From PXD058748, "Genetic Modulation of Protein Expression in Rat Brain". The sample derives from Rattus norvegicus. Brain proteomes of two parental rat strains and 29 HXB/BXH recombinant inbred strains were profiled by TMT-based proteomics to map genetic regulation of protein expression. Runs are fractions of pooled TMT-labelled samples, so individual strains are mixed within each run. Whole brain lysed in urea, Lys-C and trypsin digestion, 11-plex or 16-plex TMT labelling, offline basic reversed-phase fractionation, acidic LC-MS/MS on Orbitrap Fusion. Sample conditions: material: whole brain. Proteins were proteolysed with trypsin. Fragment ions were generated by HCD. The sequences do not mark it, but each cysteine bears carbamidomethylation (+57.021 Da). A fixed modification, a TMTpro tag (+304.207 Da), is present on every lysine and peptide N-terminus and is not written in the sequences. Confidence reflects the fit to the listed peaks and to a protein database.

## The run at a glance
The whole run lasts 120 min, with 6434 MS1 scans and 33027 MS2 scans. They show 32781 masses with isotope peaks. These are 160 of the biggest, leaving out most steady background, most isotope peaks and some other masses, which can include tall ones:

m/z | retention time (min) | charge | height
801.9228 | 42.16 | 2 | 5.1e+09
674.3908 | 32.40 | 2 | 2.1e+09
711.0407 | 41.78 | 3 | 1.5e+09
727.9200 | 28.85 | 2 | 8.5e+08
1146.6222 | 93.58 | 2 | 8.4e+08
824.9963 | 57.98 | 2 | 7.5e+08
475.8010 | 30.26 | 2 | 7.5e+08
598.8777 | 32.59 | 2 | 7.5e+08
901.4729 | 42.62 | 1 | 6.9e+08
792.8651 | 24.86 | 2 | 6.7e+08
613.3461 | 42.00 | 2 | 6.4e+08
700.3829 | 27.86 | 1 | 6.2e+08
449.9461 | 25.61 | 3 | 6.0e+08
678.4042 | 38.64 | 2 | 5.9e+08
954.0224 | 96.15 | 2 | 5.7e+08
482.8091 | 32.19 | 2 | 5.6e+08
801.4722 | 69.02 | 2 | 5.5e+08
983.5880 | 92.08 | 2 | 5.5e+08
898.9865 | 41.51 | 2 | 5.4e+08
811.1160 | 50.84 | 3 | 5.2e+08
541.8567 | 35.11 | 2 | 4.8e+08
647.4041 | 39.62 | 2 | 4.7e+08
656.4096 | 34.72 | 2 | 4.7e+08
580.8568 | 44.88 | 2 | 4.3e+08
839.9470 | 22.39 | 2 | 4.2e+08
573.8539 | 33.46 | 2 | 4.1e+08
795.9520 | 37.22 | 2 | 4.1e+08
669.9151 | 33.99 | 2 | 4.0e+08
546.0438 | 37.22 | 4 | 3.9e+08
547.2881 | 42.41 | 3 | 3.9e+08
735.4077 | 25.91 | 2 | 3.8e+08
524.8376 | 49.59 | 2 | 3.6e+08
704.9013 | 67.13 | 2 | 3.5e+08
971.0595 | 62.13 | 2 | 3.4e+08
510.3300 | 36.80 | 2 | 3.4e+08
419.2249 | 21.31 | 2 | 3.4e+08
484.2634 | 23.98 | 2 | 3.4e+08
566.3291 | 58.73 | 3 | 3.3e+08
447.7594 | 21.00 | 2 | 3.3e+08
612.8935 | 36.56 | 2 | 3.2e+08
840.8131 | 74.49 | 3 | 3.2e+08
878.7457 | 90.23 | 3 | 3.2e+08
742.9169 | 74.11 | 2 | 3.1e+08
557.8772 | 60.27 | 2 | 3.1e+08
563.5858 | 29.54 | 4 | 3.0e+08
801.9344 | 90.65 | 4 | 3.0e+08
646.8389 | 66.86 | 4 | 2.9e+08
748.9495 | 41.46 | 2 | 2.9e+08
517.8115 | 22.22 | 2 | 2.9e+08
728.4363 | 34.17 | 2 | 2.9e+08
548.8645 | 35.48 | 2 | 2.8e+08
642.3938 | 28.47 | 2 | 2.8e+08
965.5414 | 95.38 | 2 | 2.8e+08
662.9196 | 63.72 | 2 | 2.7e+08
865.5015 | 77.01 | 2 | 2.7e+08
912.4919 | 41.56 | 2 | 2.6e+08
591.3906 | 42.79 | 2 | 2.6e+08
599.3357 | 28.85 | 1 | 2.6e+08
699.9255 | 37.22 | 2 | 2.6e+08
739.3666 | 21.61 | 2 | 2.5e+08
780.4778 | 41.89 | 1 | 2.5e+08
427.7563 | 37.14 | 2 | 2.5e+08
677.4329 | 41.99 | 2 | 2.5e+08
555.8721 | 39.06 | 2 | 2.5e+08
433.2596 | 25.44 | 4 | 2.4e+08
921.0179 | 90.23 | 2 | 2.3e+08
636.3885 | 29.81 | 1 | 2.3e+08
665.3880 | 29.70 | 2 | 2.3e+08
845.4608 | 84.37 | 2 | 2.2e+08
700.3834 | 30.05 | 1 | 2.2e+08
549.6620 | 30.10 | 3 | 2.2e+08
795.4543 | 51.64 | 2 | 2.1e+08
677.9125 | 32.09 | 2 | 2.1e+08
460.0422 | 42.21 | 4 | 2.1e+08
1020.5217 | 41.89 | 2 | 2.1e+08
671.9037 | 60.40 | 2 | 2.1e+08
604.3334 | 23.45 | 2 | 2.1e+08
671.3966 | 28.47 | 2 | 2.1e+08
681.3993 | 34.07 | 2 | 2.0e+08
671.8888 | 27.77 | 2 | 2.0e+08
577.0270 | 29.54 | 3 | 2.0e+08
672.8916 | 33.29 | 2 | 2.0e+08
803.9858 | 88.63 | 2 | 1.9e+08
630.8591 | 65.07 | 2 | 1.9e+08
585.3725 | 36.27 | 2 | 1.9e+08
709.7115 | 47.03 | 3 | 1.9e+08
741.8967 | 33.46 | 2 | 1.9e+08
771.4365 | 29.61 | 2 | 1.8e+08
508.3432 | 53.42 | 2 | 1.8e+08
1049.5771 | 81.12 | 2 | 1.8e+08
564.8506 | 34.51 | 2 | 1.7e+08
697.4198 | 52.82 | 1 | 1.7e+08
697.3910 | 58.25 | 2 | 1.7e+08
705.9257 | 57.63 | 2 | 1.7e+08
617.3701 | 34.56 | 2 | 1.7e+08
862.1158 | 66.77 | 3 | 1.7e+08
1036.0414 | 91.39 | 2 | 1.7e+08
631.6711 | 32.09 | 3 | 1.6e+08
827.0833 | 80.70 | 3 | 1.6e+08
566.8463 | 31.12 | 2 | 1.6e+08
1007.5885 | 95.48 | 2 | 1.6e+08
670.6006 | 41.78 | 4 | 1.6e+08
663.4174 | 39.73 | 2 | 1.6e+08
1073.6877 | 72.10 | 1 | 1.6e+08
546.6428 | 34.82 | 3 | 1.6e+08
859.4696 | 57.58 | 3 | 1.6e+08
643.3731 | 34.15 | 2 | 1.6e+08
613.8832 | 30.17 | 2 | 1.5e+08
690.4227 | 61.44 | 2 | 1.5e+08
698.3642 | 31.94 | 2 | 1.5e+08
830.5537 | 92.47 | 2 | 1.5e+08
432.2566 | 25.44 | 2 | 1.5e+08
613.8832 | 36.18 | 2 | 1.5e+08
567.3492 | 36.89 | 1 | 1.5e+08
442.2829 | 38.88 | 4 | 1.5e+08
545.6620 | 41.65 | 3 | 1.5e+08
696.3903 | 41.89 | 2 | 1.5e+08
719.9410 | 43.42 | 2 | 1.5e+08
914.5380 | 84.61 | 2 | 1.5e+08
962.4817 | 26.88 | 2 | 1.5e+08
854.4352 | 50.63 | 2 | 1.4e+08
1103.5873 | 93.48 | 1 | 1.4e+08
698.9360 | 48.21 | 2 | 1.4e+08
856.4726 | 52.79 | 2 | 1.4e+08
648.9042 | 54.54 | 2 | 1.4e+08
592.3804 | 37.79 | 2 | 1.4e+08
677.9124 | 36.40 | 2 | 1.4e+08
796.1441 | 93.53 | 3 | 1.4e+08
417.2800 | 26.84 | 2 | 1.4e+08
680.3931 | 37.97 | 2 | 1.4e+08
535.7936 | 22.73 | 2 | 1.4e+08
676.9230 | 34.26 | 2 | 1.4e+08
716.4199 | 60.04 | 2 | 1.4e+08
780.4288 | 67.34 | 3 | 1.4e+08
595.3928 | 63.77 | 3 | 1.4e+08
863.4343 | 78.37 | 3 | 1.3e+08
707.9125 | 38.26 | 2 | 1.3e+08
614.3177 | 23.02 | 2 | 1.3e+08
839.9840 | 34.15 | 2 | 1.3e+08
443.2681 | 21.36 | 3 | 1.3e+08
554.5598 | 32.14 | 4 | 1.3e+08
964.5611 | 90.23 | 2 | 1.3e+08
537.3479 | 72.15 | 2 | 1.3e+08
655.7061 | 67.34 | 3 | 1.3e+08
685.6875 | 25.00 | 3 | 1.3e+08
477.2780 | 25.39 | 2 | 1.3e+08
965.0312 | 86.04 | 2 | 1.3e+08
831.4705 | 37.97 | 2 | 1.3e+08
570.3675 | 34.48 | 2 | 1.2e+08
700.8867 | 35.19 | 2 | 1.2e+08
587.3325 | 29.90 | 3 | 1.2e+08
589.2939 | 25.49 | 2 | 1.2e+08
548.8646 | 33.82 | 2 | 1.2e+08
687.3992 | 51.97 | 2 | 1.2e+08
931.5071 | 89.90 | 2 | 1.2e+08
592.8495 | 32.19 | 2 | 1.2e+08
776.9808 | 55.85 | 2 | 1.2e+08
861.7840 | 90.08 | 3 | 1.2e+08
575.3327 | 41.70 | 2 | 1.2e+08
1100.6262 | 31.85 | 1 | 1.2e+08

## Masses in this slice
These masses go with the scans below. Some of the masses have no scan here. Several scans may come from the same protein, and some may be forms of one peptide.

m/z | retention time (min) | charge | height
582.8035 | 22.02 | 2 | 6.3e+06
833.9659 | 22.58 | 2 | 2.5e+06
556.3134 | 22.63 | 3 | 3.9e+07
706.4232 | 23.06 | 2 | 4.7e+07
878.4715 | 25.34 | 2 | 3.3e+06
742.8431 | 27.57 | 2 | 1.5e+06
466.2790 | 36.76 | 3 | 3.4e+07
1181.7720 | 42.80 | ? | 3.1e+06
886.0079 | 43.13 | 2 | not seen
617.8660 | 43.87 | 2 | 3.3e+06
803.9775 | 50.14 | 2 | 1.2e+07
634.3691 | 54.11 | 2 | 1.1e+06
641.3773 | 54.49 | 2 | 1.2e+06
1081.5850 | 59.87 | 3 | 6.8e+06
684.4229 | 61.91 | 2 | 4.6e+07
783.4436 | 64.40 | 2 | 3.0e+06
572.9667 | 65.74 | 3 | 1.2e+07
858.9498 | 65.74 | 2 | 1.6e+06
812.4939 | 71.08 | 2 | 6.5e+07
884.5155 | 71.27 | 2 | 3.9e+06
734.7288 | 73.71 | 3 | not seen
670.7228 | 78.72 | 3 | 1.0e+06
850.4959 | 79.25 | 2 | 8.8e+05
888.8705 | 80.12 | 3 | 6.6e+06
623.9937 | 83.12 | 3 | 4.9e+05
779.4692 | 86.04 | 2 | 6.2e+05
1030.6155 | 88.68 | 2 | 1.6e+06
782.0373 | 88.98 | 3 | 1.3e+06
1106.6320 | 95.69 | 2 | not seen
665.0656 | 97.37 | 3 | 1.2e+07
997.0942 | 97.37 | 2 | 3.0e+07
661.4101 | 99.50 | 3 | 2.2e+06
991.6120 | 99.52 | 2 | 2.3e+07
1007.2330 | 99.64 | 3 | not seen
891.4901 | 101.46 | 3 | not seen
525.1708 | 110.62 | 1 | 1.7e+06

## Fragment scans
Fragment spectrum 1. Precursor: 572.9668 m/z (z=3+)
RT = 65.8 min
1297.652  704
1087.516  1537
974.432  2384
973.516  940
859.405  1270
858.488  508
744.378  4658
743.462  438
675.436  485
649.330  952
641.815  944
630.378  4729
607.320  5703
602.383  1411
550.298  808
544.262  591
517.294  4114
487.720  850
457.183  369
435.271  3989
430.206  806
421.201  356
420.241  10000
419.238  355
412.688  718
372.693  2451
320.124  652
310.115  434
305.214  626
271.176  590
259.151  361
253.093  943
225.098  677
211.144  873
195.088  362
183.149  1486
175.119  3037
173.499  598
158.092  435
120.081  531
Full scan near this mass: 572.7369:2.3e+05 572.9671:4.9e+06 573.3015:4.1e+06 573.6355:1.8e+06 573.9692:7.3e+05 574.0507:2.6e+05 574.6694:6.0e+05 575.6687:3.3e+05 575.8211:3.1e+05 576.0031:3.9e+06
Marked peaks: y1 = 175.119, y3 = 435.271, y4 = 550.298, y5 = 607.320, y6 = 744.378, y6++ = 372.693, y7 = 859.405, y7++ = 430.206, y8 = 974.432, y8++ = 487.720, y9 = 1087.516, y9++ = 544.262, y11 = 1297.652, y11++ = 649.330, b1 = 420.241, b2 = 517.294, b3 = 630.378, b4 = 743.462, b5 = 858.488, b6 = 973.516, b9++ = 641.815, y1-NH3 = 158.092, y2-NH3 = 271.176, y7-H2O++ = 421.201, a3 = 602.383, internal PL-CO = 183.149, internal HG = 195.088, internal PL = 211.144, internal DH-CO = 225.098, internal DH = 253.093, internal DHG = 310.115, internal GDF = 320.124, internal HGDF = 457.183, imm. F = 120.081, cleaved tag = 305.214
Candidate peptides:
* DPLLDDHGDFIR	very high, 99%
Source protein: Unconventional myosin-VI (Myo6, A0A8I6ACM8)

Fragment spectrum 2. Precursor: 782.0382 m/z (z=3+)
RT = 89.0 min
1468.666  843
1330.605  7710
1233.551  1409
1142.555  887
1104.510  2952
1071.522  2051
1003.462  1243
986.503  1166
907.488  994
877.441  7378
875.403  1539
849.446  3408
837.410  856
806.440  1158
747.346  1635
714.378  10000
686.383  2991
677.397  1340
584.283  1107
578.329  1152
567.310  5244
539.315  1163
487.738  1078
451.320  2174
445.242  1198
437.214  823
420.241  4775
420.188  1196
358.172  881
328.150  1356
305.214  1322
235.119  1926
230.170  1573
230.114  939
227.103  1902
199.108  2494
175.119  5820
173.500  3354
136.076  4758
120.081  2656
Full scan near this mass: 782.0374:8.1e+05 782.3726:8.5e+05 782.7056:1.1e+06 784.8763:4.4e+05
Marked peaks: y1 = 175.119, y3 = 437.214, y4 = 584.283, y5 = 747.346, y6 = 875.403, y7 = 1003.462, y8 = 1104.510, y9 = 1233.551, y10 = 1330.605, b1 = 420.241, b2 = 567.310, b3 = 714.378, b4 = 877.441, y3-NH3 = 420.188, a2 = 539.315, a3 = 686.383, a4 = 849.446, internal PE-CO = 199.108, internal PE = 227.103, internal TQ = 230.114, internal HP = 235.119, internal PET = 328.150, internal TQQ = 358.172, imm. F = 120.081, imm. Y = 136.076, cleaved tag = 305.214
Candidate peptides:
* DFFYHPETQQYFFDR	very high, 99%
Source protein: A-type voltage-gated potassium channel KCND2 (Kcnd2, Q63881)

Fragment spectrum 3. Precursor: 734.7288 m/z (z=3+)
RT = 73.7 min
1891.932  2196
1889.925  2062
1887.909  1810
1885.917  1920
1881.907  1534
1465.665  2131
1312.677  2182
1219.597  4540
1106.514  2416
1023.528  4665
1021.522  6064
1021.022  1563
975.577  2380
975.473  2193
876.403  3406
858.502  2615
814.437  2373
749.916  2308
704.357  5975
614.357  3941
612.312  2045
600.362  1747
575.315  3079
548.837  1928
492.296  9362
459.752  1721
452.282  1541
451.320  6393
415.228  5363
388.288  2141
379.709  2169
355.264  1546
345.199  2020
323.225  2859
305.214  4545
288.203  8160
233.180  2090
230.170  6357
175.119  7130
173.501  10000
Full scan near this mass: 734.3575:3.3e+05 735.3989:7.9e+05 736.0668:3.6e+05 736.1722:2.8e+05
Marked peaks: y1 = 175.119, y2 = 288.203, y5 = 575.315, y6 = 704.357, y8 = 876.403, y9 = 975.473, y10 = 1106.514, y11 = 1219.597, y13 = 1465.665, b3++ = 492.296, b4++ = 548.837, b5++ = 614.357, b8++ = 749.916, b9++ = 814.437, cleaved tag = 305.214
Candidate peptides:
* KMDLMVGDEASELR	very high, 99%
Source protein: Actin-related protein 2 (Actr2, A0A8L2Q2R8)

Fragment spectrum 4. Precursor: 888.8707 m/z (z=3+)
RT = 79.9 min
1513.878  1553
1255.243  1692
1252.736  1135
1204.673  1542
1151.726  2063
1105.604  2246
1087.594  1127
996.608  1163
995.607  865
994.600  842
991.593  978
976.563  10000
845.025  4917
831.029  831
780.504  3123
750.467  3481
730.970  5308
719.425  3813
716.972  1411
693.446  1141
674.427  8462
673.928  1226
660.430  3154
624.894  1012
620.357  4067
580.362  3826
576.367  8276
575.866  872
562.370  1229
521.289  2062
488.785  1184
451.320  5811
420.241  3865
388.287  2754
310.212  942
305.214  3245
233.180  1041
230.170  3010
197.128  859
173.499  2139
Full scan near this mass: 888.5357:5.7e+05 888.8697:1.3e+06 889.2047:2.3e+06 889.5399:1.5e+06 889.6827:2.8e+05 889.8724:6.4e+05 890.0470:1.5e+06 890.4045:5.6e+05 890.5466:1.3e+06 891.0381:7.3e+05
Marked peaks: y1 = 451.320, y2 = 580.362, y3 = 693.446, y4 = 750.467, y6 = 976.563, y6++ = 488.785, y7 = 1105.604, y8 = 1204.673, y11 = 1513.878, b1 = 420.241, b2 = 521.289, b3 = 620.357, b4 = 719.425, b5 = 1151.726, b5++ = 576.367, b6++ = 624.894, b7++ = 674.427, b8++ = 730.970, b9++ = 780.504, b10++ = 845.025, y7-H2O = 1087.594, internal PV = 197.128, internal PVI = 310.212, cleaved tag = 305.214
Candidate peptides:
* DTVVKPVIVEPEGIEK	very high, 99%
Source protein: Alpha-1-macroglobulin (A1m, Q63041)

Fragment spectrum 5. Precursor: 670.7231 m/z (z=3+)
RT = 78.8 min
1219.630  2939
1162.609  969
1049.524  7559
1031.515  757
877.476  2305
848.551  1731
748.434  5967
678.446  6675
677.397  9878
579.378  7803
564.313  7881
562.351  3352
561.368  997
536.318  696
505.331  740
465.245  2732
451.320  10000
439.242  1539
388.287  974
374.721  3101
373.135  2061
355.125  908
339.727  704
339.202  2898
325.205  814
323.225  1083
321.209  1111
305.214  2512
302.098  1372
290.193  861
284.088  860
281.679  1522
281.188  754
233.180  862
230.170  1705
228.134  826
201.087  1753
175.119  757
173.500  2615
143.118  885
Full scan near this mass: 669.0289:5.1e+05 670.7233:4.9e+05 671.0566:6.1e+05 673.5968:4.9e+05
Marked peaks: y1 = 451.320, y2 = 579.378, y2++ = 290.193, y3 = 678.446, y3++ = 339.727, y5 = 848.551, b1 = 465.245, b2 = 564.313, b3 = 677.397, b4 = 748.434, b5 = 877.476, b7 = 1049.524, b8 = 1162.609, b9 = 1219.630, y2-H2O = 561.368, y2-NH3 = 562.351, y2-NH3++ = 281.679, b7-H2O = 1031.515, a2 = 536.318, internal AE = 201.087, internal VQ = 228.134, internal EGD-H2O = 284.088, internal EGD = 302.098, internal AEGD = 373.135, cleaved tag = 305.214
Candidate peptides:
* CVIAEGDLGIVQK	very high, 99%
Source protein: 3'(2'),5'-bisphosphate nucleotidase 1 (Bpnt1, Q9Z1N4)

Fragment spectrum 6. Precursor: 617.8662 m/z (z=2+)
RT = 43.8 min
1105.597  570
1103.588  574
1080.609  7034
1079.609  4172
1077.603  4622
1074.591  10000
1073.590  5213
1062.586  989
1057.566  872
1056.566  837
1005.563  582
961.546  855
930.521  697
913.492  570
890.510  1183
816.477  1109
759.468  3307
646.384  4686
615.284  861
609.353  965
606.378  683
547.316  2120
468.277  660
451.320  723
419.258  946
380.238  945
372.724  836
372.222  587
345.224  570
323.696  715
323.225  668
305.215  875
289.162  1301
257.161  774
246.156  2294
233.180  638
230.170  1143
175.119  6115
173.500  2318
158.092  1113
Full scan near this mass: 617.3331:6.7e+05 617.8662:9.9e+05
Marked peaks: y1 = 175.119, y3 = 345.224, y8 = 816.477, b1 = 419.258, b3 = 547.316, b4 = 646.384, b5 = 759.468, b6 = 890.510, b7 = 961.546, y1-NH3 = 158.092, y2-NH3 = 257.161, prec-NH3++ = 609.353, cleaved tag = 305.215
Candidate peptides:
* NGAVIMAVR	very high, 98%
Source protein: Peroxiredoxin-like 2A (Prxl2a, Q6AXX6)

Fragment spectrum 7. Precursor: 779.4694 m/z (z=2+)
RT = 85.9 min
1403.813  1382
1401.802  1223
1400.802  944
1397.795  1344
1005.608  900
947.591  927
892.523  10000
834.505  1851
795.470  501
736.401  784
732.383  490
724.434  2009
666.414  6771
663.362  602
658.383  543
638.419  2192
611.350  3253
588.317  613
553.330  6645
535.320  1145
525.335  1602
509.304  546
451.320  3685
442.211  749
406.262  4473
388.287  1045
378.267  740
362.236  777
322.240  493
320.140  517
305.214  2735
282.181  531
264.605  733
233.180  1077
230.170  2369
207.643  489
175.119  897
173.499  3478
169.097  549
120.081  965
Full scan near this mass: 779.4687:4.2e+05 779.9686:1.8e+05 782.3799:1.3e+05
Marked peaks: y1 = 451.320, y2 = 611.350, y3 = 724.434, y4 = 795.470, y5 = 892.523, y6 = 1005.608, b1 = 406.262, b2 = 553.330, b3 = 666.414, b5 = 834.505, b6 = 947.591, b2-H2O = 535.320, a1 = 378.267, a2 = 525.335, a3 = 638.419, internal PA = 169.097, internal LPA = 282.181, internal PALC = 442.211, imm. F = 120.081, cleaved tag = 305.214
Candidate peptides:
* TFLPALCK	very high, 99%
Source protein: E3 ubiquitin-protein ligase (Hectd1, D3ZLS5)

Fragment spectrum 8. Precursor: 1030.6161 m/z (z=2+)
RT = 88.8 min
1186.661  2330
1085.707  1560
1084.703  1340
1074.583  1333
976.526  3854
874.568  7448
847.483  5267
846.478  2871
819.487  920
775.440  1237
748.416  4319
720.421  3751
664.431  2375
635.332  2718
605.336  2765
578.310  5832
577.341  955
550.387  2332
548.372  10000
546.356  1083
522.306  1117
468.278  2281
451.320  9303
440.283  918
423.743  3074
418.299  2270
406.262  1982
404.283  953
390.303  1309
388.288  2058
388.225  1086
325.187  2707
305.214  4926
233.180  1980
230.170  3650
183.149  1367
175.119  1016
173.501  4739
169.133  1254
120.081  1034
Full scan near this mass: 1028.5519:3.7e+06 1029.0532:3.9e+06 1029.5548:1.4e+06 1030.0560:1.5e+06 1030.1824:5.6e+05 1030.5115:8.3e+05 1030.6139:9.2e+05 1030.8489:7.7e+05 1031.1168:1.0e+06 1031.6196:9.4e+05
Marked peaks: y1 = 451.320, y2 = 550.387, y3 = 664.431, y5 = 874.568, y7 = 1084.703, b1 = 406.262, b3 = 578.310, b4 = 635.332, b5 = 748.416, b6 = 847.483, b7 = 976.526, b9 = 1186.661, a5 = 720.421, a6 = 819.487, internal PLN = 325.187, cleaved tag = 305.214, y7 isotope = 1085.707
Candidate peptides:
* TGDGIVEPIPLNVK	very high, 99%
Source protein: G patch domain-containing protein 11 (Gpatch11, F1LV52)

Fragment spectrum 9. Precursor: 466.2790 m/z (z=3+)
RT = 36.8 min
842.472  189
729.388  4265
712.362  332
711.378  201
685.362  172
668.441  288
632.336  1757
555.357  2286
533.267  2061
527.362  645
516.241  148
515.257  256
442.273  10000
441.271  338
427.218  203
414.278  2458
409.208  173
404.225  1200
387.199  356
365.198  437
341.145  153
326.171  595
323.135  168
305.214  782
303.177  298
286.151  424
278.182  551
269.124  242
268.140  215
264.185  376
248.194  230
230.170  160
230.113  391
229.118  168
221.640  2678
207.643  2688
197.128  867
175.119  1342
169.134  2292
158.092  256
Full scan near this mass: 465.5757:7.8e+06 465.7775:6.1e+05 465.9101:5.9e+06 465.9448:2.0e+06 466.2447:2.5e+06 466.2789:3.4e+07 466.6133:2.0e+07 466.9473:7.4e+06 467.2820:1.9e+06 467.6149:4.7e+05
Marked peaks: y1 = 175.119, y2 = 303.177, y3 = 404.225, y4 = 533.267, y5 = 632.336, y6 = 729.388, y6++ = 365.198, y7 = 842.472, b1 = 442.273, b1++ = 221.640, b2 = 555.357, b2++ = 278.182, b3 = 668.441, y1-NH3 = 158.092, y2-NH3 = 286.151, y3-NH3 = 387.199, y4-H2O = 515.257, y4-NH3 = 516.241, y6-H2O = 711.378, y6-NH3 = 712.362, a1 = 414.278, a2 = 527.362, internal PV-CO = 169.134, internal PV = 197.128, internal VE = 229.118, internal TQ = 230.113, internal PVE = 326.171, internal PVET = 427.218, cleaved tag = 305.214
Candidate peptides:
* HLLPVETQR	very high, 99%
Source protein: Cytoplasmic dynein 1 heavy chain 1 (Dync1h1, P38650)

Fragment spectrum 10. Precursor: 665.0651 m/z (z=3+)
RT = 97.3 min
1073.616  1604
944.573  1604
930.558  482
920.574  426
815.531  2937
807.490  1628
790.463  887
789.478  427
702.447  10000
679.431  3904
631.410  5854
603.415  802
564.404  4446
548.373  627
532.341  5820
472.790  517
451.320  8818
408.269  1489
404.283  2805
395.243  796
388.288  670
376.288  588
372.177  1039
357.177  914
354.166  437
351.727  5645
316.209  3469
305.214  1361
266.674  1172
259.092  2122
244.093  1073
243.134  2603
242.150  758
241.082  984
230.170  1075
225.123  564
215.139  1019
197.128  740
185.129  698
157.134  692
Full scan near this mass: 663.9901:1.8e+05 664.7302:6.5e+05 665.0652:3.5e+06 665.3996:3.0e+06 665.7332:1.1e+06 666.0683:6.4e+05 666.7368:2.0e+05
Marked peaks: y1 = 451.320, y2 = 564.404, y3 = 679.431, y4 = 807.490, y5 = 920.574, b1 = 404.283, b2 = 532.341, b3 = 631.410, b4 = 702.447, b5 = 815.531, b6 = 944.573, b7 = 1073.616, y4-H2O = 789.478, y4-NH3 = 790.463, y4-H2O++ = 395.243, a1 = 376.288, a3 = 603.415, internal AL-CO = 157.134, internal AL = 185.129, internal LE-CO = 215.139, internal LE-H2O = 225.123, internal EE-H2O = 241.082, internal LQ = 242.150, internal LE = 243.134, internal QD = 244.093, internal EE = 259.092, internal LEE-H2O = 354.166, internal LQD = 357.177, internal LEE = 372.177, cleaved tag = 305.214
Candidate peptides:
* VQVALEELQDLK	very high, 99%
Source protein: Cytoplasmic dynein 1 heavy chain 1 (Dync1h1, P38650)

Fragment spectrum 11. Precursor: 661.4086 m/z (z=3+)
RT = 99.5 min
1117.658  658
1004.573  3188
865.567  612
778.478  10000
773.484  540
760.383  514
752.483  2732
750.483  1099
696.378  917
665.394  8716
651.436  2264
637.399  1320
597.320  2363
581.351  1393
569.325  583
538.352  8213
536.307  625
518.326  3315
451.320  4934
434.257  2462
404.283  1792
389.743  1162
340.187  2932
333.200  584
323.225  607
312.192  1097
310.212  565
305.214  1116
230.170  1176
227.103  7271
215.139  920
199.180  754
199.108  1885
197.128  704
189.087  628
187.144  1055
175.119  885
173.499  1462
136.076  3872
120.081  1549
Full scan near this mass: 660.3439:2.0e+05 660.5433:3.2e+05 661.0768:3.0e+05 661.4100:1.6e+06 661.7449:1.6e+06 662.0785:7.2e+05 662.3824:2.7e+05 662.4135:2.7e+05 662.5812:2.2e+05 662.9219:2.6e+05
Marked peaks: y1 = 451.320, y2 = 538.352, y3 = 651.436, y4 = 752.483, y5 = 865.567, b1 = 404.283, b2 = 518.326, b3 = 665.394, b4 = 778.478, b6 = 1004.573, b7 = 1117.658, a3 = 637.399, a4 = 750.483, internal IT-CO = 187.144, internal IT-H2O = 197.128, internal PE-CO = 199.108, internal IT = 215.139, internal PE = 227.103, internal LPE = 340.187, imm. F = 120.081, cleaved tag = 305.214
Candidate peptides:
* VNFLPEIITLSK	very high, 99%
Source protein: Cytoplasmic dynein 1 heavy chain 1 (Dync1h1, P38650)

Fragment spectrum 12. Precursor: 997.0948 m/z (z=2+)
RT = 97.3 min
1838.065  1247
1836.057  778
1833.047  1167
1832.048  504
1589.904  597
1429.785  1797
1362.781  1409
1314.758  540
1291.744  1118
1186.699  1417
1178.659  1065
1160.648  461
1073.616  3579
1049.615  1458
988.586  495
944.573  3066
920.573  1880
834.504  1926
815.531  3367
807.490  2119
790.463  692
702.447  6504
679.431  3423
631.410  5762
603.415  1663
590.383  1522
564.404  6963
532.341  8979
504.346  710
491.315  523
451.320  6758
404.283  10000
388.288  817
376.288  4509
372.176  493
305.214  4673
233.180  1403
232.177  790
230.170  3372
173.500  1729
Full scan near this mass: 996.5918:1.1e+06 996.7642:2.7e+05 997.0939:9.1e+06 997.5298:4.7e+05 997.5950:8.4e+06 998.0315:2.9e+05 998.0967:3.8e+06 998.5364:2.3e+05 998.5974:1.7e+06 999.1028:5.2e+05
The same neutral mass as scan 10, in a different charge state and at about the same time. Shared peaks include scan 10's b5, b6, b7, y1, y2, y3, y4 and y5.
Marked peaks: y1 = 451.320, y2 = 564.404, y3 = 679.431, y4 = 807.490, y5 = 920.573, y6 = 1049.615, y7 = 1178.659, y8 = 1291.744, y9 = 1362.781, y11 = 1589.904, b1 = 404.283, b2 = 532.341, b3 = 631.410, b4 = 702.447, b5 = 815.531, b6 = 944.573, b7 = 1073.616, b8 = 1186.699, b9 = 1314.758, b10 = 1429.785, y4-NH3 = 790.463, y7-H2O = 1160.648, a1 = 376.288, a2 = 504.346, a3 = 603.415, prec-NH3++ = 988.586, internal LEE = 372.176, cleaved tag = 305.214
Candidate peptides:
* VQVALEELQDLK	very high, 99%
Source protein: Cytoplasmic dynein 1 heavy chain 1 (Dync1h1, P38650)

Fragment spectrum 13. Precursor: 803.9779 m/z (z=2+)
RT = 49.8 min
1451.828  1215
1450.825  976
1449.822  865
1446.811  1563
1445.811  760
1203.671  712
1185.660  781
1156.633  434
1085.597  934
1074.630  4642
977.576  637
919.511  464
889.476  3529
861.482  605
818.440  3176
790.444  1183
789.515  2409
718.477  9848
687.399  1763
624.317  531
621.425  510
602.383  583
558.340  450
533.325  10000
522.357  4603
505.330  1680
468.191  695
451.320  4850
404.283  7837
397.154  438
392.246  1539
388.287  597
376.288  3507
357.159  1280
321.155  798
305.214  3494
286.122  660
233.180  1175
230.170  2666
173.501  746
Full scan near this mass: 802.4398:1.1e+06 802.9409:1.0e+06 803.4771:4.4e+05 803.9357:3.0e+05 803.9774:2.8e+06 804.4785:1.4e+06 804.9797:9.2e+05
Marked peaks: y1 = 451.320, y2 = 522.357, y3 = 621.425, y4 = 718.477, y5 = 789.515, y7 = 977.576, y8 = 1074.630, y9 = 1203.671, b1 = 404.283, b2 = 533.325, b4 = 687.399, b5 = 818.440, b6 = 889.476, b8 = 1085.597, b9 = 1156.633, y9-H2O = 1185.660, a1 = 376.288, a2 = 505.330, a3 = 602.383, a5 = 790.444, a6 = 861.482, internal PGM = 286.122, internal PGMA = 357.159, cleaved tag = 305.214
Candidate peptides:
* VEPGMAPVAK	very high, 99%
Source protein: Alpha-1-macroglobulin (A1m, Q63041)

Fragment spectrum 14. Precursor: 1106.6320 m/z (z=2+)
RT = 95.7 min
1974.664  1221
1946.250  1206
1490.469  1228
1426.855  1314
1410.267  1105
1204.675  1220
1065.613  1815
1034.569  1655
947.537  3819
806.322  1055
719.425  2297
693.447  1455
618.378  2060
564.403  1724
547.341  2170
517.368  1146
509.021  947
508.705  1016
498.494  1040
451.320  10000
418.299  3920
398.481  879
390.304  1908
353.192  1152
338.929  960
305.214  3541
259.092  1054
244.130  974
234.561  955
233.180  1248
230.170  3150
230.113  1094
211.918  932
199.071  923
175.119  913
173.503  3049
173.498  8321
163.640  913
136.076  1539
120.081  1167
Marked peaks: y1 = 451.320, y2 = 564.403, y3 = 693.447, y7 = 1065.613, b1 = 418.299, b2 = 547.341, b3 = 618.378, b4 = 719.425, b6 = 947.537, b7 = 1034.569, b9 = 1204.675, a1 = 390.304, cleaved tag = 305.214
Candidate peptides:
* IEATLDSLGISDELK	very high, 99%
Source protein: Tyrosine-protein kinase receptor TYRO3 (Tyro3, P55146)

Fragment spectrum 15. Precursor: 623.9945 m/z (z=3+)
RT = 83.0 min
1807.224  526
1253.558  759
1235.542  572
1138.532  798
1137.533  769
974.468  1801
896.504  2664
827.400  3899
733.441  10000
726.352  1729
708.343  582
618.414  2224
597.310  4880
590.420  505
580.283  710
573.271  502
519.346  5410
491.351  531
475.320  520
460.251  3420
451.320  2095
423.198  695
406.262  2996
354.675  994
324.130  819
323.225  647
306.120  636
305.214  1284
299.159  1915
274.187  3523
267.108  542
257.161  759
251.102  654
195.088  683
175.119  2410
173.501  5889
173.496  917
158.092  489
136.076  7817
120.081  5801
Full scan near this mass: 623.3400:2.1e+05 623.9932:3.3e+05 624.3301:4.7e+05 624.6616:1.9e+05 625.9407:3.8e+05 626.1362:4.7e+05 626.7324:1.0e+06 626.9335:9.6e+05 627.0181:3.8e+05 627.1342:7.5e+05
Marked peaks: y1 = 175.119, y2 = 274.187, y4 = 460.251, y5 = 597.310, y5++ = 299.159, y6 = 726.352, y7 = 827.400, y8 = 974.468, y9 = 1137.533, b1 = 406.262, b2 = 519.346, b3 = 618.414, b4 = 733.441, b5 = 896.504, y1-NH3 = 158.092, y2-NH3 = 257.161, y5-NH3 = 580.283, y6-H2O = 708.343, y6-H2O++ = 354.675, y10-NH3 = 1235.542, a2 = 491.351, a3 = 590.420, internal HG = 195.088, internal EH = 267.108, internal EHG-H2O = 306.120, internal EHG = 324.130, internal HGEV = 423.198, imm. F = 120.081, imm. Y = 136.076, cleaved tag = 305.214, y9 isotope = 1138.532
Candidate peptides:
* TLVDYFTEHGEVR	very high, 99%
Source protein: DNA-binding protein SMUBP-2 (Ighmbp2, Q9EQN5)

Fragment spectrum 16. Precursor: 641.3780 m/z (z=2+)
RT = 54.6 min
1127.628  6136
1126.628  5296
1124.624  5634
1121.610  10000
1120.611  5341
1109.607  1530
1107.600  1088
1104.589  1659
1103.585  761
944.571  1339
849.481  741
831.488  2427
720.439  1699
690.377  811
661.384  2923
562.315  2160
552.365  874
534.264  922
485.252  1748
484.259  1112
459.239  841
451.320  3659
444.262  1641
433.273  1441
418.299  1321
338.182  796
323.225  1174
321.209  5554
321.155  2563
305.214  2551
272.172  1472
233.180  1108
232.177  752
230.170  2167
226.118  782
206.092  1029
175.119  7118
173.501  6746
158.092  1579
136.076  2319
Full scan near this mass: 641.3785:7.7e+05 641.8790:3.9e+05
Marked peaks: y1 = 175.119, y2 = 338.182, y6 = 720.439, y7 = 849.481, b1 = 433.273, b2 = 562.315, b3 = 661.384, b5 = 831.488, b6 = 944.571, y1-NH3 = 158.092, y2-NH3 = 321.155, imm. Y = 136.076, cleaved tag = 305.214
Candidate peptides:
* QEVLGLYR	very high, 99%
Source protein: LYR motif-containing protein 1 (Lyrm1, B2RYU8)

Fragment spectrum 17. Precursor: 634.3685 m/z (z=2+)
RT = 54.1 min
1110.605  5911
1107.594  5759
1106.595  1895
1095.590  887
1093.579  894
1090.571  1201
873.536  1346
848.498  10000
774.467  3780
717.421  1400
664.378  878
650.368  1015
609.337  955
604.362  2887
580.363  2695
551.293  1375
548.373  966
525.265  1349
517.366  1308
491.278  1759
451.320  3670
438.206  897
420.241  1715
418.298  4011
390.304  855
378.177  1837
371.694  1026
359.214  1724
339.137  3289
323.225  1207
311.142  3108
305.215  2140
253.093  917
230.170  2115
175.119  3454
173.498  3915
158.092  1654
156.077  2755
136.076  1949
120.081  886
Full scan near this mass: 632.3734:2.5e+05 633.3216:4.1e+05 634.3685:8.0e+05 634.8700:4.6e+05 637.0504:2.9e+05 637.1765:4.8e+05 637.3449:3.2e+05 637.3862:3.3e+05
Marked peaks: y1 = 175.119, y5 = 551.293, y6 = 664.378, y8 = 848.498, b1 = 420.241, b2 = 491.278, b3 = 604.362, b5 = 774.467, b6 = 873.536, y1-NH3 = 158.092, y3-NH3 = 378.177, imm. Y = 136.076, cleaved tag = 305.215
Candidate peptides:
* DALIGVYGR	very high, 99%
Source protein: Teneurin transmembrane protein 3 (Tenm3, A0ABK0M886)

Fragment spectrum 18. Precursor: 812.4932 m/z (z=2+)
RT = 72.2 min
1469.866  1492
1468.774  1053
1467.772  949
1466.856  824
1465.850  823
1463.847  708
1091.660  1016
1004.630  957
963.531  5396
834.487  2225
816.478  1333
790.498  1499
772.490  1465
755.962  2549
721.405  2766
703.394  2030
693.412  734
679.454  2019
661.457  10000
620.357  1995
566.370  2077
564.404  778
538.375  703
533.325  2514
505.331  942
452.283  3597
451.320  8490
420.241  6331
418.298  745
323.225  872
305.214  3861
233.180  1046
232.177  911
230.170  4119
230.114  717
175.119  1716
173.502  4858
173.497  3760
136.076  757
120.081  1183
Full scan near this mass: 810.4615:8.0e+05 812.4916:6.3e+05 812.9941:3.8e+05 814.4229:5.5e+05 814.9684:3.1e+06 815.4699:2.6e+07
Marked peaks: y1 = 451.320, y2 = 564.404, y3 = 661.457, y4 = 790.498, y6 = 1004.630, y7 = 1091.660, b1 = 420.241, b2 = 533.325, b3 = 620.357, b4 = 721.405, b5 = 834.487, b6 = 963.531, y4-H2O = 772.490, b4-H2O = 703.394, b5-H2O = 816.478, a2 = 505.331, a4 = 693.412, cleaved tag = 305.214
Candidate peptides:
* DLSTIEPLK	low, 50%
* DISTLEPLK	low, 50%
I/L variants: identical fragment masses.
Source protein: Acidic leucine-rich nuclear phosphoprotein 32 family member A (Anp32a, P49911) (or a close relative)

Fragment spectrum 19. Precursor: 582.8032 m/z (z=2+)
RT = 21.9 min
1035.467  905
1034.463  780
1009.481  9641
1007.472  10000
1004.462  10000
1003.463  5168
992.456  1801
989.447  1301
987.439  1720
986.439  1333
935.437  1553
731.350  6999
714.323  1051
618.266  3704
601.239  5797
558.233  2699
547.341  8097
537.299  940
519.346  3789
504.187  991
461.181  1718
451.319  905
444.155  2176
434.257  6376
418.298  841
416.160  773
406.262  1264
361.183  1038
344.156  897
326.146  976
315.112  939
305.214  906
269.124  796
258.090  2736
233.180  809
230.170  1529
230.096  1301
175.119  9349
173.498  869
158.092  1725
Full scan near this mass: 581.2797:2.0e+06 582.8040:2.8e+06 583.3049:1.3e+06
Marked peaks: y1 = 175.119, y3 = 361.183, y5 = 618.266, y6 = 731.350, b1 = 434.257, b2 = 547.341, y1-NH3 = 158.092, y3-NH3 = 344.156, y4-NH3 = 504.187, y5-NH3 = 601.239, y6-NH3 = 714.323, a1 = 406.262, a2 = 519.346, internal PC-CO = 230.096, internal PC = 258.090, internal PCG = 315.112, internal PCGE = 444.155, cleaved tag = 305.214
Candidate peptides:
* ELPCGER	very high, 98%
Source protein: A-type voltage-gated potassium channel KCND2 (Kcnd2, Q63881) (or a close relative)

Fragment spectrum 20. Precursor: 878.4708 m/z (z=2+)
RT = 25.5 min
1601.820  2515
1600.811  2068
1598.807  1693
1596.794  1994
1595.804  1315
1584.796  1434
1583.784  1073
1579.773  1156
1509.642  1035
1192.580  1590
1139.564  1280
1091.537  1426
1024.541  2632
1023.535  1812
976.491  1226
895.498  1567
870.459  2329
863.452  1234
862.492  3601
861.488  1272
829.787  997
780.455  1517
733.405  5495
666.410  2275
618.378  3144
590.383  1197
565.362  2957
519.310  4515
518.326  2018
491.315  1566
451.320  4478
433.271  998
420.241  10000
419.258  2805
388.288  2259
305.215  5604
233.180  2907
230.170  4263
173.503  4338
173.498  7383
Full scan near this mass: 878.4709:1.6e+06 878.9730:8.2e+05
Marked peaks: y1 = 451.320, y2 = 565.362, y3 = 666.410, y4 = 780.455, y6 = 1023.535, b1 = 420.241, b2 = 519.310, b3 = 618.378, b4 = 733.405, b6 = 976.491, a2 = 491.315, a3 = 590.383, cleaved tag = 305.215
Candidate peptides:
* DVVDENNTNK	very high, 99%
Source protein: Neurofibromin (Nf1, P97526)

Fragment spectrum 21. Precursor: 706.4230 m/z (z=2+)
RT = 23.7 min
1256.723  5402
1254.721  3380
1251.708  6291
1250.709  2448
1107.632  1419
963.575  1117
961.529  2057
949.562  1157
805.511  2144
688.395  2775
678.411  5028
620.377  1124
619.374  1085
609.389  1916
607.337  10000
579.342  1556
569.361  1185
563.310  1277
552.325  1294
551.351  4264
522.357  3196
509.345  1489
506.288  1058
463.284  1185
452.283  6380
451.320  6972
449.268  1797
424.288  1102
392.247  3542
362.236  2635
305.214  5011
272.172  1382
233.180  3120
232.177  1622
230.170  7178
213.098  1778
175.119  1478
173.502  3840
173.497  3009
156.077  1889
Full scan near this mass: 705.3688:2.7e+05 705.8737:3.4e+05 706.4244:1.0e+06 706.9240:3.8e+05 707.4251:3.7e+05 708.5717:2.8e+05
Marked peaks: y1 = 451.320, y2 = 522.357, y3 = 609.389, y5 = 805.511, y7 = 963.575, b1 = 362.236, b2 = 449.268, b3 = 506.288, b4 = 607.337, b8 = 961.529, b5-H2O = 688.395, a4 = 579.342, cleaved tag = 305.214
Candidate peptides:
* GSGTVPSAK	very high, 99%
Source protein: Neuron navigator 1 (Nav1, D4A5I4)

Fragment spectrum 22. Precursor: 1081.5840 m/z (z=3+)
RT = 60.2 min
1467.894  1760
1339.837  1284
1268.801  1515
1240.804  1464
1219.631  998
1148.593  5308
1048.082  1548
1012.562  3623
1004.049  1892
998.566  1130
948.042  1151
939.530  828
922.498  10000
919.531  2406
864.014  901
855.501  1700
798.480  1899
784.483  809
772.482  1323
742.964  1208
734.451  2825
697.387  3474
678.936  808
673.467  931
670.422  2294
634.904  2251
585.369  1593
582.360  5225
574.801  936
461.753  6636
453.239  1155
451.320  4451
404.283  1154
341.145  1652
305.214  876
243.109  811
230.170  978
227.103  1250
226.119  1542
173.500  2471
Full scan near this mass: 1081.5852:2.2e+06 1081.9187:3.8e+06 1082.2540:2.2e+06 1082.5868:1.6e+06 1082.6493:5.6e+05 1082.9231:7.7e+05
Marked peaks: y1 = 451.320, y2 = 582.360, y3 = 697.387, y5 = 922.498, y5++ = 461.753, y7 = 1148.593, y7++ = 574.801, y8 = 1219.631, b1 = 404.283, b3 = 673.467, b8++ = 585.369, b9 = 1268.801, b9++ = 634.904, b10 = 1339.837, b10++ = 670.422, b11 = 1467.894, b11++ = 734.451, b12++ = 798.480, b13++ = 855.501, b14++ = 919.531, b15++ = 948.042, b16++ = 1012.562, b17++ = 1048.082, y5-NH3++ = 453.239, b15-NH3++ = 939.530, b16-NH3++ = 1004.049, a9 = 1240.804, internal PQ = 226.119, internal PE = 227.103, internal QN = 243.109, internal PQD = 341.145, cleaved tag = 305.214
Candidate peptides:
* VLRPQVTAVAQQNQGEAPEPQDMK	very high, 99%
Source protein: Cytoplasmic dynein 1 heavy chain 1 (Dync1h1, P38650)

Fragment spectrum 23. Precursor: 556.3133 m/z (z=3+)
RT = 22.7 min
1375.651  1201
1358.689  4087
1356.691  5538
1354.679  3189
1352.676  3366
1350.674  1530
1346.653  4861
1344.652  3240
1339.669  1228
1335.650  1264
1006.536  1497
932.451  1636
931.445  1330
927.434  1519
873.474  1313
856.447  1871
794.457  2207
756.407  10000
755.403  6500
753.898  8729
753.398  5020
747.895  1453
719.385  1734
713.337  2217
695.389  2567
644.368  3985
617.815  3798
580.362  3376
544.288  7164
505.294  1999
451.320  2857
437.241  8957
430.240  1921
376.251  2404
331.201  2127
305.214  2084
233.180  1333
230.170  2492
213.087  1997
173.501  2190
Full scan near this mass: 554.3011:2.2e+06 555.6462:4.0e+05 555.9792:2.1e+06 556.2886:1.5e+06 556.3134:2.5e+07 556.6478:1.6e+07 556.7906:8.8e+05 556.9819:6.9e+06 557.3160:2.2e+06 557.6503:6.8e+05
Marked peaks: y1 = 451.320, y2 = 580.362, y3 = 695.389, y4 = 794.457, y6 = 1006.536, b1 = 376.251, b2 = 505.294, b3++ = 331.201, b5 = 873.474, b5++ = 437.241, b7++ = 544.288, b3-NH3 = 644.368, b5-NH3 = 856.447, cleaved tag = 305.214
Candidate peptides:
* AERPDVDEK	very high, 99%
Source protein: Cytoplasmic dynein 1 heavy chain 1 (Dync1h1, P38650)

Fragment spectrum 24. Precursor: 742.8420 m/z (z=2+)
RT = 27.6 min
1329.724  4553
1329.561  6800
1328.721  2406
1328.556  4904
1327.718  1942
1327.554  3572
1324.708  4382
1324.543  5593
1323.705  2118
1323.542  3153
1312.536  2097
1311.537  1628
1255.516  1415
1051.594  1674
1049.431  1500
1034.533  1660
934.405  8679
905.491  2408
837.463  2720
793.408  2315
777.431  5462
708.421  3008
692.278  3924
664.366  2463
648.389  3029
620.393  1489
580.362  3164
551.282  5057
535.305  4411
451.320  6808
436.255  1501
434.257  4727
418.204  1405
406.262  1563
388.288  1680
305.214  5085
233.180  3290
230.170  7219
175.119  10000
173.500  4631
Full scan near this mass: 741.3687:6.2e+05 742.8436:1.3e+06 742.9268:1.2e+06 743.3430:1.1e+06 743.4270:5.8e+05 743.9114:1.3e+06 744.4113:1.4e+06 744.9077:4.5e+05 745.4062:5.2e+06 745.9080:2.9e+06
Marked peaks: y1 = 175.119, y3 = 418.204, y5 = 692.278, y7 = 934.405, y8 = 1049.431, b1 = 436.255, b2 = 551.282, b3 = 664.366, b4 = 793.408, cleaved tag = 305.214
Candidate peptides:
* MDLENCQDR	very high, 99%
Source protein: LIM and calponin homology domains 1 (Limch1, A0A8I5XVC5)

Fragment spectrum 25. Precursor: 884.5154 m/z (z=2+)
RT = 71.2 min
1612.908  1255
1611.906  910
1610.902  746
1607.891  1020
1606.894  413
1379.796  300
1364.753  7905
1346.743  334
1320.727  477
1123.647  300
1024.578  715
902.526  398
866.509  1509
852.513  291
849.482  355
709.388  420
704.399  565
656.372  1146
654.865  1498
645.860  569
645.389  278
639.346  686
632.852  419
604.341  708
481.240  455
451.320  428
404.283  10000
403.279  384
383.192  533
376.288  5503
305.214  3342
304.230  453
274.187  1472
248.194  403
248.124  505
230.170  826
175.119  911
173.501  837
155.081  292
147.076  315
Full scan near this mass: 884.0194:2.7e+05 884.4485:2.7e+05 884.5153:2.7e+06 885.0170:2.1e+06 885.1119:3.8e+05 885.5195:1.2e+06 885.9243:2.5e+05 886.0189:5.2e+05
Marked peaks: y1 = 175.119, y2 = 274.187, y6 = 656.372, y8 = 866.509, y10 = 1024.578, y11 = 1123.647, y14 = 1364.753, b1 = 404.283, b4 = 645.389, b7 = 902.526, y6-NH3 = 639.346, y8-NH3 = 849.482, y14-H2O = 1346.743, a1 = 376.288, internal PG = 155.081, internal PGVE = 383.192, cleaved tag = 305.214
Candidate peptides:
* VPGSVGTPLPGVEVR	very high, 99%
Source protein: Acyl-CoA synthetase family member 3 (Acsf3, D3ZUX7)

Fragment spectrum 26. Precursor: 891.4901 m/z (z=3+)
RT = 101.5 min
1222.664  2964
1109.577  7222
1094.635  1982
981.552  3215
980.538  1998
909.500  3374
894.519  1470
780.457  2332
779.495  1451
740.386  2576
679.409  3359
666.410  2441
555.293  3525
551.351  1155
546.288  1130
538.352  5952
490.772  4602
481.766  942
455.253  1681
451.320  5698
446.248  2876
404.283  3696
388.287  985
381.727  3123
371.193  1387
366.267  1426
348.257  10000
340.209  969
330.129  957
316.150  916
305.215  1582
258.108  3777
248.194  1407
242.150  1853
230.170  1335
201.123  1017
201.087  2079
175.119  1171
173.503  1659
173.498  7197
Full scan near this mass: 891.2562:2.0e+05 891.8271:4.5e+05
Marked peaks: y1 = 451.320, y2 = 538.352, y3 = 666.410, y4 = 779.495, y5 = 894.519, y6 = 981.552, y7 = 1094.635, b1 = 404.283, b2 = 551.351, b3 = 679.409, b4 = 780.457, b5 = 909.500, b6 = 980.538, b7 = 1109.577, b8 = 1222.664, internal EA = 201.087, internal IS = 201.123, internal LQ = 242.150, internal QE = 258.108, internal ISD = 316.150, internal EAE = 330.129, internal ELQ = 371.193, cleaved tag = 305.215
Candidate peptides:
* VFQTEAELQEVISDLQSK	very high, 99%
Source protein: DNA repair protein RAD50 (Rad50, Q9JIL8)

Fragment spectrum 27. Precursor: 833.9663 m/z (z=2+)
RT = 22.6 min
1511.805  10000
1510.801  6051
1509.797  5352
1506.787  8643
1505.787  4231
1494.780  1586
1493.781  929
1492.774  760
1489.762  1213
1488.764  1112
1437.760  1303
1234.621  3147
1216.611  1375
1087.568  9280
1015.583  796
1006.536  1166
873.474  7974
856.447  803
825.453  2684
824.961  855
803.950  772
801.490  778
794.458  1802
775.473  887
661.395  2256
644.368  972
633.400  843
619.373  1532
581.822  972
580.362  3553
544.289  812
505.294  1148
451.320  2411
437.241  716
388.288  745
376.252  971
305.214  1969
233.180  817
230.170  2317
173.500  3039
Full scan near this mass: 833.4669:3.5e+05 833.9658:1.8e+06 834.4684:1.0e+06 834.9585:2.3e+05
The same neutral mass as scan 23, at another charge and at about the same time. Shared peaks include that scan's b2, b5, b5++, b7++, y1, y2, y4 and y6.
Marked peaks: y1 = 451.320, y2 = 580.362, y4 = 794.458, y6 = 1006.536, y7++ = 581.822, b1 = 376.252, b2 = 505.294, b3 = 661.395, b5 = 873.474, b5++ = 437.241, b7 = 1087.568, b7++ = 544.289, b8 = 1216.611, b3-NH3 = 644.368, b5-NH3 = 856.447, a3 = 633.400, prec-H2O++ = 824.961, prec-NH3++ = 825.453, cleaved tag = 305.214
Candidate peptides:
* AERPDVDEK	very high, 99%
Source protein: Cytoplasmic dynein 1 heavy chain 1 (Dync1h1, P38650)

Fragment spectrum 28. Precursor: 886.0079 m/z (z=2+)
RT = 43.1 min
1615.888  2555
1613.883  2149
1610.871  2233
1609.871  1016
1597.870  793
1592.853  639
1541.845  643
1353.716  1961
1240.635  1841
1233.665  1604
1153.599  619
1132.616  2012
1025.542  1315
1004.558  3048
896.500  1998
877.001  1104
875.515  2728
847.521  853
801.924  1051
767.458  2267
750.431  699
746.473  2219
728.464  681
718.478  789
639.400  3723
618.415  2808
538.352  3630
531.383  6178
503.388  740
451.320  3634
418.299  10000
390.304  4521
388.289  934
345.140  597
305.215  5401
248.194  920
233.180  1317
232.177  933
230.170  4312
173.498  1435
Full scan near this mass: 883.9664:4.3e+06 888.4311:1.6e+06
Marked peaks: y1 = 451.320, y2 = 538.352, y3 = 639.400, y4 = 767.458, y5 = 896.500, y6 = 1025.542, y7 = 1153.599, y8 = 1240.635, y9 = 1353.716, b1 = 418.299, b2 = 531.383, b3 = 618.415, b4 = 746.473, b5 = 875.515, b6 = 1004.558, b7 = 1132.616, b8 = 1233.665, y4-NH3 = 750.431, b4-H2O = 728.464, a1 = 390.304, a2 = 503.388, a4 = 718.478, a5 = 847.521, prec-H2O++ = 877.001, internal SQE = 345.140, cleaved tag = 305.215
Candidate peptides:
* LLSQEEQTSK	very high, 99%
Source protein: Ras/Rap GTPase-activating protein SynGAP (Syngap1, Q9QUH6)

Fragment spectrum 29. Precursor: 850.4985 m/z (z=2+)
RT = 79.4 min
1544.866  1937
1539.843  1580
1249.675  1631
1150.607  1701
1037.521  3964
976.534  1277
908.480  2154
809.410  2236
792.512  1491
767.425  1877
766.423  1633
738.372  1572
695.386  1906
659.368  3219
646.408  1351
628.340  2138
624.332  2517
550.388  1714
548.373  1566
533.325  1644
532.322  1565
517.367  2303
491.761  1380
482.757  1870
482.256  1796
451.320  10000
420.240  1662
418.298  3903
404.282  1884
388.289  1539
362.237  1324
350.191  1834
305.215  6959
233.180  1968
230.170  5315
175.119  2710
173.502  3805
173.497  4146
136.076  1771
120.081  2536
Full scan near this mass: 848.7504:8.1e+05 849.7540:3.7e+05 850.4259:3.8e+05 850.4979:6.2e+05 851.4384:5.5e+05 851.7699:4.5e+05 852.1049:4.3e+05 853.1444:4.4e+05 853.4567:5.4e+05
Marked peaks: y1 = 451.320, y2 = 550.388, y4 = 792.512, b1 = 362.237, b3 = 624.332, b4 = 738.372, b5 = 809.410, b6 = 908.480, b7 = 1037.521, b8 = 1150.607, b9 = 1249.675, imm. F = 120.081, cleaved tag = 305.215
Candidate peptides:
* GFDNAVELVK	very high, 99%
Source protein: FYVE, RhoGEF and PH domain-containing protein 4 (Fgd4, O88387)

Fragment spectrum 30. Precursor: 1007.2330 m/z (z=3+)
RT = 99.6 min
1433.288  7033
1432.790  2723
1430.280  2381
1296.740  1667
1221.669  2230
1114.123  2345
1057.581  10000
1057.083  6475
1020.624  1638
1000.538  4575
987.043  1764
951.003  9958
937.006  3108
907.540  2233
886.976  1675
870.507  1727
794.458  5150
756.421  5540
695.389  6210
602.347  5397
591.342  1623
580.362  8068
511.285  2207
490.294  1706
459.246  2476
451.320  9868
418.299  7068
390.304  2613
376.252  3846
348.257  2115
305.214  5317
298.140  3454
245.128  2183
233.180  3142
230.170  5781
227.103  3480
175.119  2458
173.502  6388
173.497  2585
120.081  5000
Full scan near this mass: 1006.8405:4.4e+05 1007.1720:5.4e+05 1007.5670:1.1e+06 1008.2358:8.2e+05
Marked peaks: y1 = 451.320, y2 = 580.362, y3 = 695.389, y4 = 794.458, y5 = 907.540, y6 = 1020.624, b1 = 376.252, b2 = 490.294, b3 = 591.342, b6 = 1057.581, b13++ = 886.976, b14++ = 951.003, b15++ = 1000.538, b16++ = 1057.083, a1 = 348.257, internal PF = 245.128, imm. F = 120.081, cleaved tag = 305.214
Candidate peptides:
* ANTFYRPGLPFFGQVLLVDEK	very high, 99%
Source protein: Alpha-1-macroglobulin (A1m, Q63041)

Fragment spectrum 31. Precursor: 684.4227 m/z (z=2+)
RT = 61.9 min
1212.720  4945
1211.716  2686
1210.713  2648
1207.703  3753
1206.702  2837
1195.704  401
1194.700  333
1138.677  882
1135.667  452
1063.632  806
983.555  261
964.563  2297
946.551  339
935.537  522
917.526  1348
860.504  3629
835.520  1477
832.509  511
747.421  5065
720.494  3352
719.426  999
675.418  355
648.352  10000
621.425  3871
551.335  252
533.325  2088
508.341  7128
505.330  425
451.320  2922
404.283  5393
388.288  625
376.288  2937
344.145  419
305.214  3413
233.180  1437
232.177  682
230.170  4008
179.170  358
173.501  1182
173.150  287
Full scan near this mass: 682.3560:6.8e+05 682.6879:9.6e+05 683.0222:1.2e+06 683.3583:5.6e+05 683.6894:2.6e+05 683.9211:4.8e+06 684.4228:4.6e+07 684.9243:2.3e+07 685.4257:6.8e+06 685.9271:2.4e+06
Marked peaks: y1 = 451.320, y2 = 508.341, y3 = 621.425, y4 = 720.494, y5 = 835.520, y6 = 964.563, b1 = 404.283, b2 = 533.325, b3 = 648.352, b4 = 747.421, b5 = 860.504, b6 = 917.526, y6-H2O = 946.551, a1 = 376.288, a2 = 505.330, a4 = 719.426, a5 = 832.509, prec-H2O++ = 675.418, internal EDV = 344.145, cleaved tag = 305.214
Candidate peptides:
* VEDVLGK	very high, 99%
Source protein: Cytoplasmic dynein 1 heavy chain 1 (Dync1h1, P38650)

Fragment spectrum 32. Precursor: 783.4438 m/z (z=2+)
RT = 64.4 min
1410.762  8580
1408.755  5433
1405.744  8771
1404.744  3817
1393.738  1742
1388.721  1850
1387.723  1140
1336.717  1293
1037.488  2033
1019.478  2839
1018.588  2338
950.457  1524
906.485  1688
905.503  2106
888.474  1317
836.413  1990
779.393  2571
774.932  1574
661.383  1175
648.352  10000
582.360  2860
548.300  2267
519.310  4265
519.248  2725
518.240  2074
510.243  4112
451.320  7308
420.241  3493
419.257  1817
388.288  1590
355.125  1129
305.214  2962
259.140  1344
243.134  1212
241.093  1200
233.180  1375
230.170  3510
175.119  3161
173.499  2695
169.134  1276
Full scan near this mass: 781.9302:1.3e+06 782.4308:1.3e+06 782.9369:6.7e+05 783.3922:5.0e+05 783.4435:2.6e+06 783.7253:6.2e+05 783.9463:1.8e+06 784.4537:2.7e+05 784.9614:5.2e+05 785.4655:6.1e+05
Marked peaks: y1 = 175.119, y9 = 905.503, y10 = 1018.588, b1 = 419.257, b2 = 548.300, b3 = 661.383, b6 = 906.485, y2-NH3 = 259.140, b6-H2O = 888.474, prec-NH3++ = 774.932, cleaved tag = 305.214
Candidate peptides:
* NELSGTLTGLTR	high, 90%
Source protein: threonine--tRNA ligase (Tars3, A0A8I6AAW1)

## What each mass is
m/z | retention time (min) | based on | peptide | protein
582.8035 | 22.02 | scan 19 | ELPCGER | Kcnd2 (or a close relative)
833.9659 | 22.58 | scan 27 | AERPDVDEK | Dync1h1
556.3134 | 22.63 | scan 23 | AERPDVDEK | Dync1h1
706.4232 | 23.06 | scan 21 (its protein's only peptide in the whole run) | GSGTVPSAK | Nav1 (rests on one peptide)
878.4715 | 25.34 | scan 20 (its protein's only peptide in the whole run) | DVVDENNTNK | Nf1 (rests on one peptide)
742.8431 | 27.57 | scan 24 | MDLENCQDR | Limch1
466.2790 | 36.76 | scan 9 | HLLPVETQR | Dync1h1
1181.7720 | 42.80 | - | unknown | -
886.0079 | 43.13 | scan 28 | LLSQEEQTSK | Syngap1
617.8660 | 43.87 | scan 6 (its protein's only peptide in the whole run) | NGAVIMAVR | Prxl2a (rests on one peptide)
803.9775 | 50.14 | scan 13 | VEPGMAPVAK | A1m
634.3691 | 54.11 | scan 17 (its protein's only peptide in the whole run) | DALIGVYGR | Tenm3 (rests on one peptide)
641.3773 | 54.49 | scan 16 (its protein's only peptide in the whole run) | QEVLGLYR | Lyrm1 (rests on one peptide)
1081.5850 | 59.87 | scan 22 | VLRPQVTAVAQQNQGEAPEPQDMK | Dync1h1
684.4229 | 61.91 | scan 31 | VEDVLGK | Dync1h1
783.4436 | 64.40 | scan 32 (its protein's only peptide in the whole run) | NELSGTLTGLTR | Tars3 (rests on one peptide)
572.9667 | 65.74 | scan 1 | DPLLDDHGDFIR | Myo6
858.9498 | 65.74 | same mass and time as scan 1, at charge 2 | DPLLDDHGDFIR | Myo6
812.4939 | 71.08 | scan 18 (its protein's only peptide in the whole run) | DLSTIEPLK (I or L uncertain) | Anp32a (or a close relative) (rests on one peptide)
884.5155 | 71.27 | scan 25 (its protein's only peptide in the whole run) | VPGSVGTPLPGVEVR | Acsf3 (rests on one peptide)
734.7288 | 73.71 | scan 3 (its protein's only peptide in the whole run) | KMDLMVGDEASELR | Actr2 (rests on one peptide)
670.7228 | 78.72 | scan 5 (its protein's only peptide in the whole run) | CVIAEGDLGIVQK | Bpnt1 (rests on one peptide)
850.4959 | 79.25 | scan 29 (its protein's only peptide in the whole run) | GFDNAVELVK | Fgd4 (rests on one peptide)
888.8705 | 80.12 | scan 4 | DTVVKPVIVEPEGIEK | A1m
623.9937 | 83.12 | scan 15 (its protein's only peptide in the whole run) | TLVDYFTEHGEVR | Ighmbp2 (rests on one peptide)
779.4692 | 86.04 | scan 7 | TFLPALCK | Hectd1
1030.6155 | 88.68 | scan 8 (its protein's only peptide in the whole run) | TGDGIVEPIPLNVK | Gpatch11 (rests on one peptide)
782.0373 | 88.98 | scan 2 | DFFYHPETQQYFFDR | Kcnd2
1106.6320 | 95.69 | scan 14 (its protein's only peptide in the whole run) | IEATLDSLGISDELK | Tyro3 (rests on one peptide)
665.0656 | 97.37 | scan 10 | VQVALEELQDLK | Dync1h1
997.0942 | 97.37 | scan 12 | VQVALEELQDLK | Dync1h1
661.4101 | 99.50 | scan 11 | VNFLPEIITLSK | Dync1h1
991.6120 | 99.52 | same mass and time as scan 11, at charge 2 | VNFLPEIITLSK | Dync1h1
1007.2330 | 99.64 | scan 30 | ANTFYRPGLPFFGQVLLVDEK | A1m
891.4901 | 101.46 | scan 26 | VFQTEAELQEVISDLQSK | Rad50
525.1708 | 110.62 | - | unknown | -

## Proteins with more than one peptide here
- Scans 2 and 19: 2 peptides of A-type voltage-gated potassium channel KCND2 (Kcnd2, Q63881). These scans cover residues 73-87 and 218-224 of its 630 residues. 1 of the peptides could also come from a close relative.
- Scans 4, 13 and 30: 3 peptides of Alpha-1-macroglobulin (A1m, Q63041). These scans cover residues 354-374, 529-538 and 911-926 of its 1500 residues.
- Scans 9, 10, 11, 12, 22, 23, 27 and 31: 6 peptides of Cytoplasmic dynein 1 heavy chain 1 (Dync1h1, P38650). These scans cover residues 481-504, 663-669, 735-746, 1317-1328, 1557-1565 and 3717-3725 of its 4644 residues.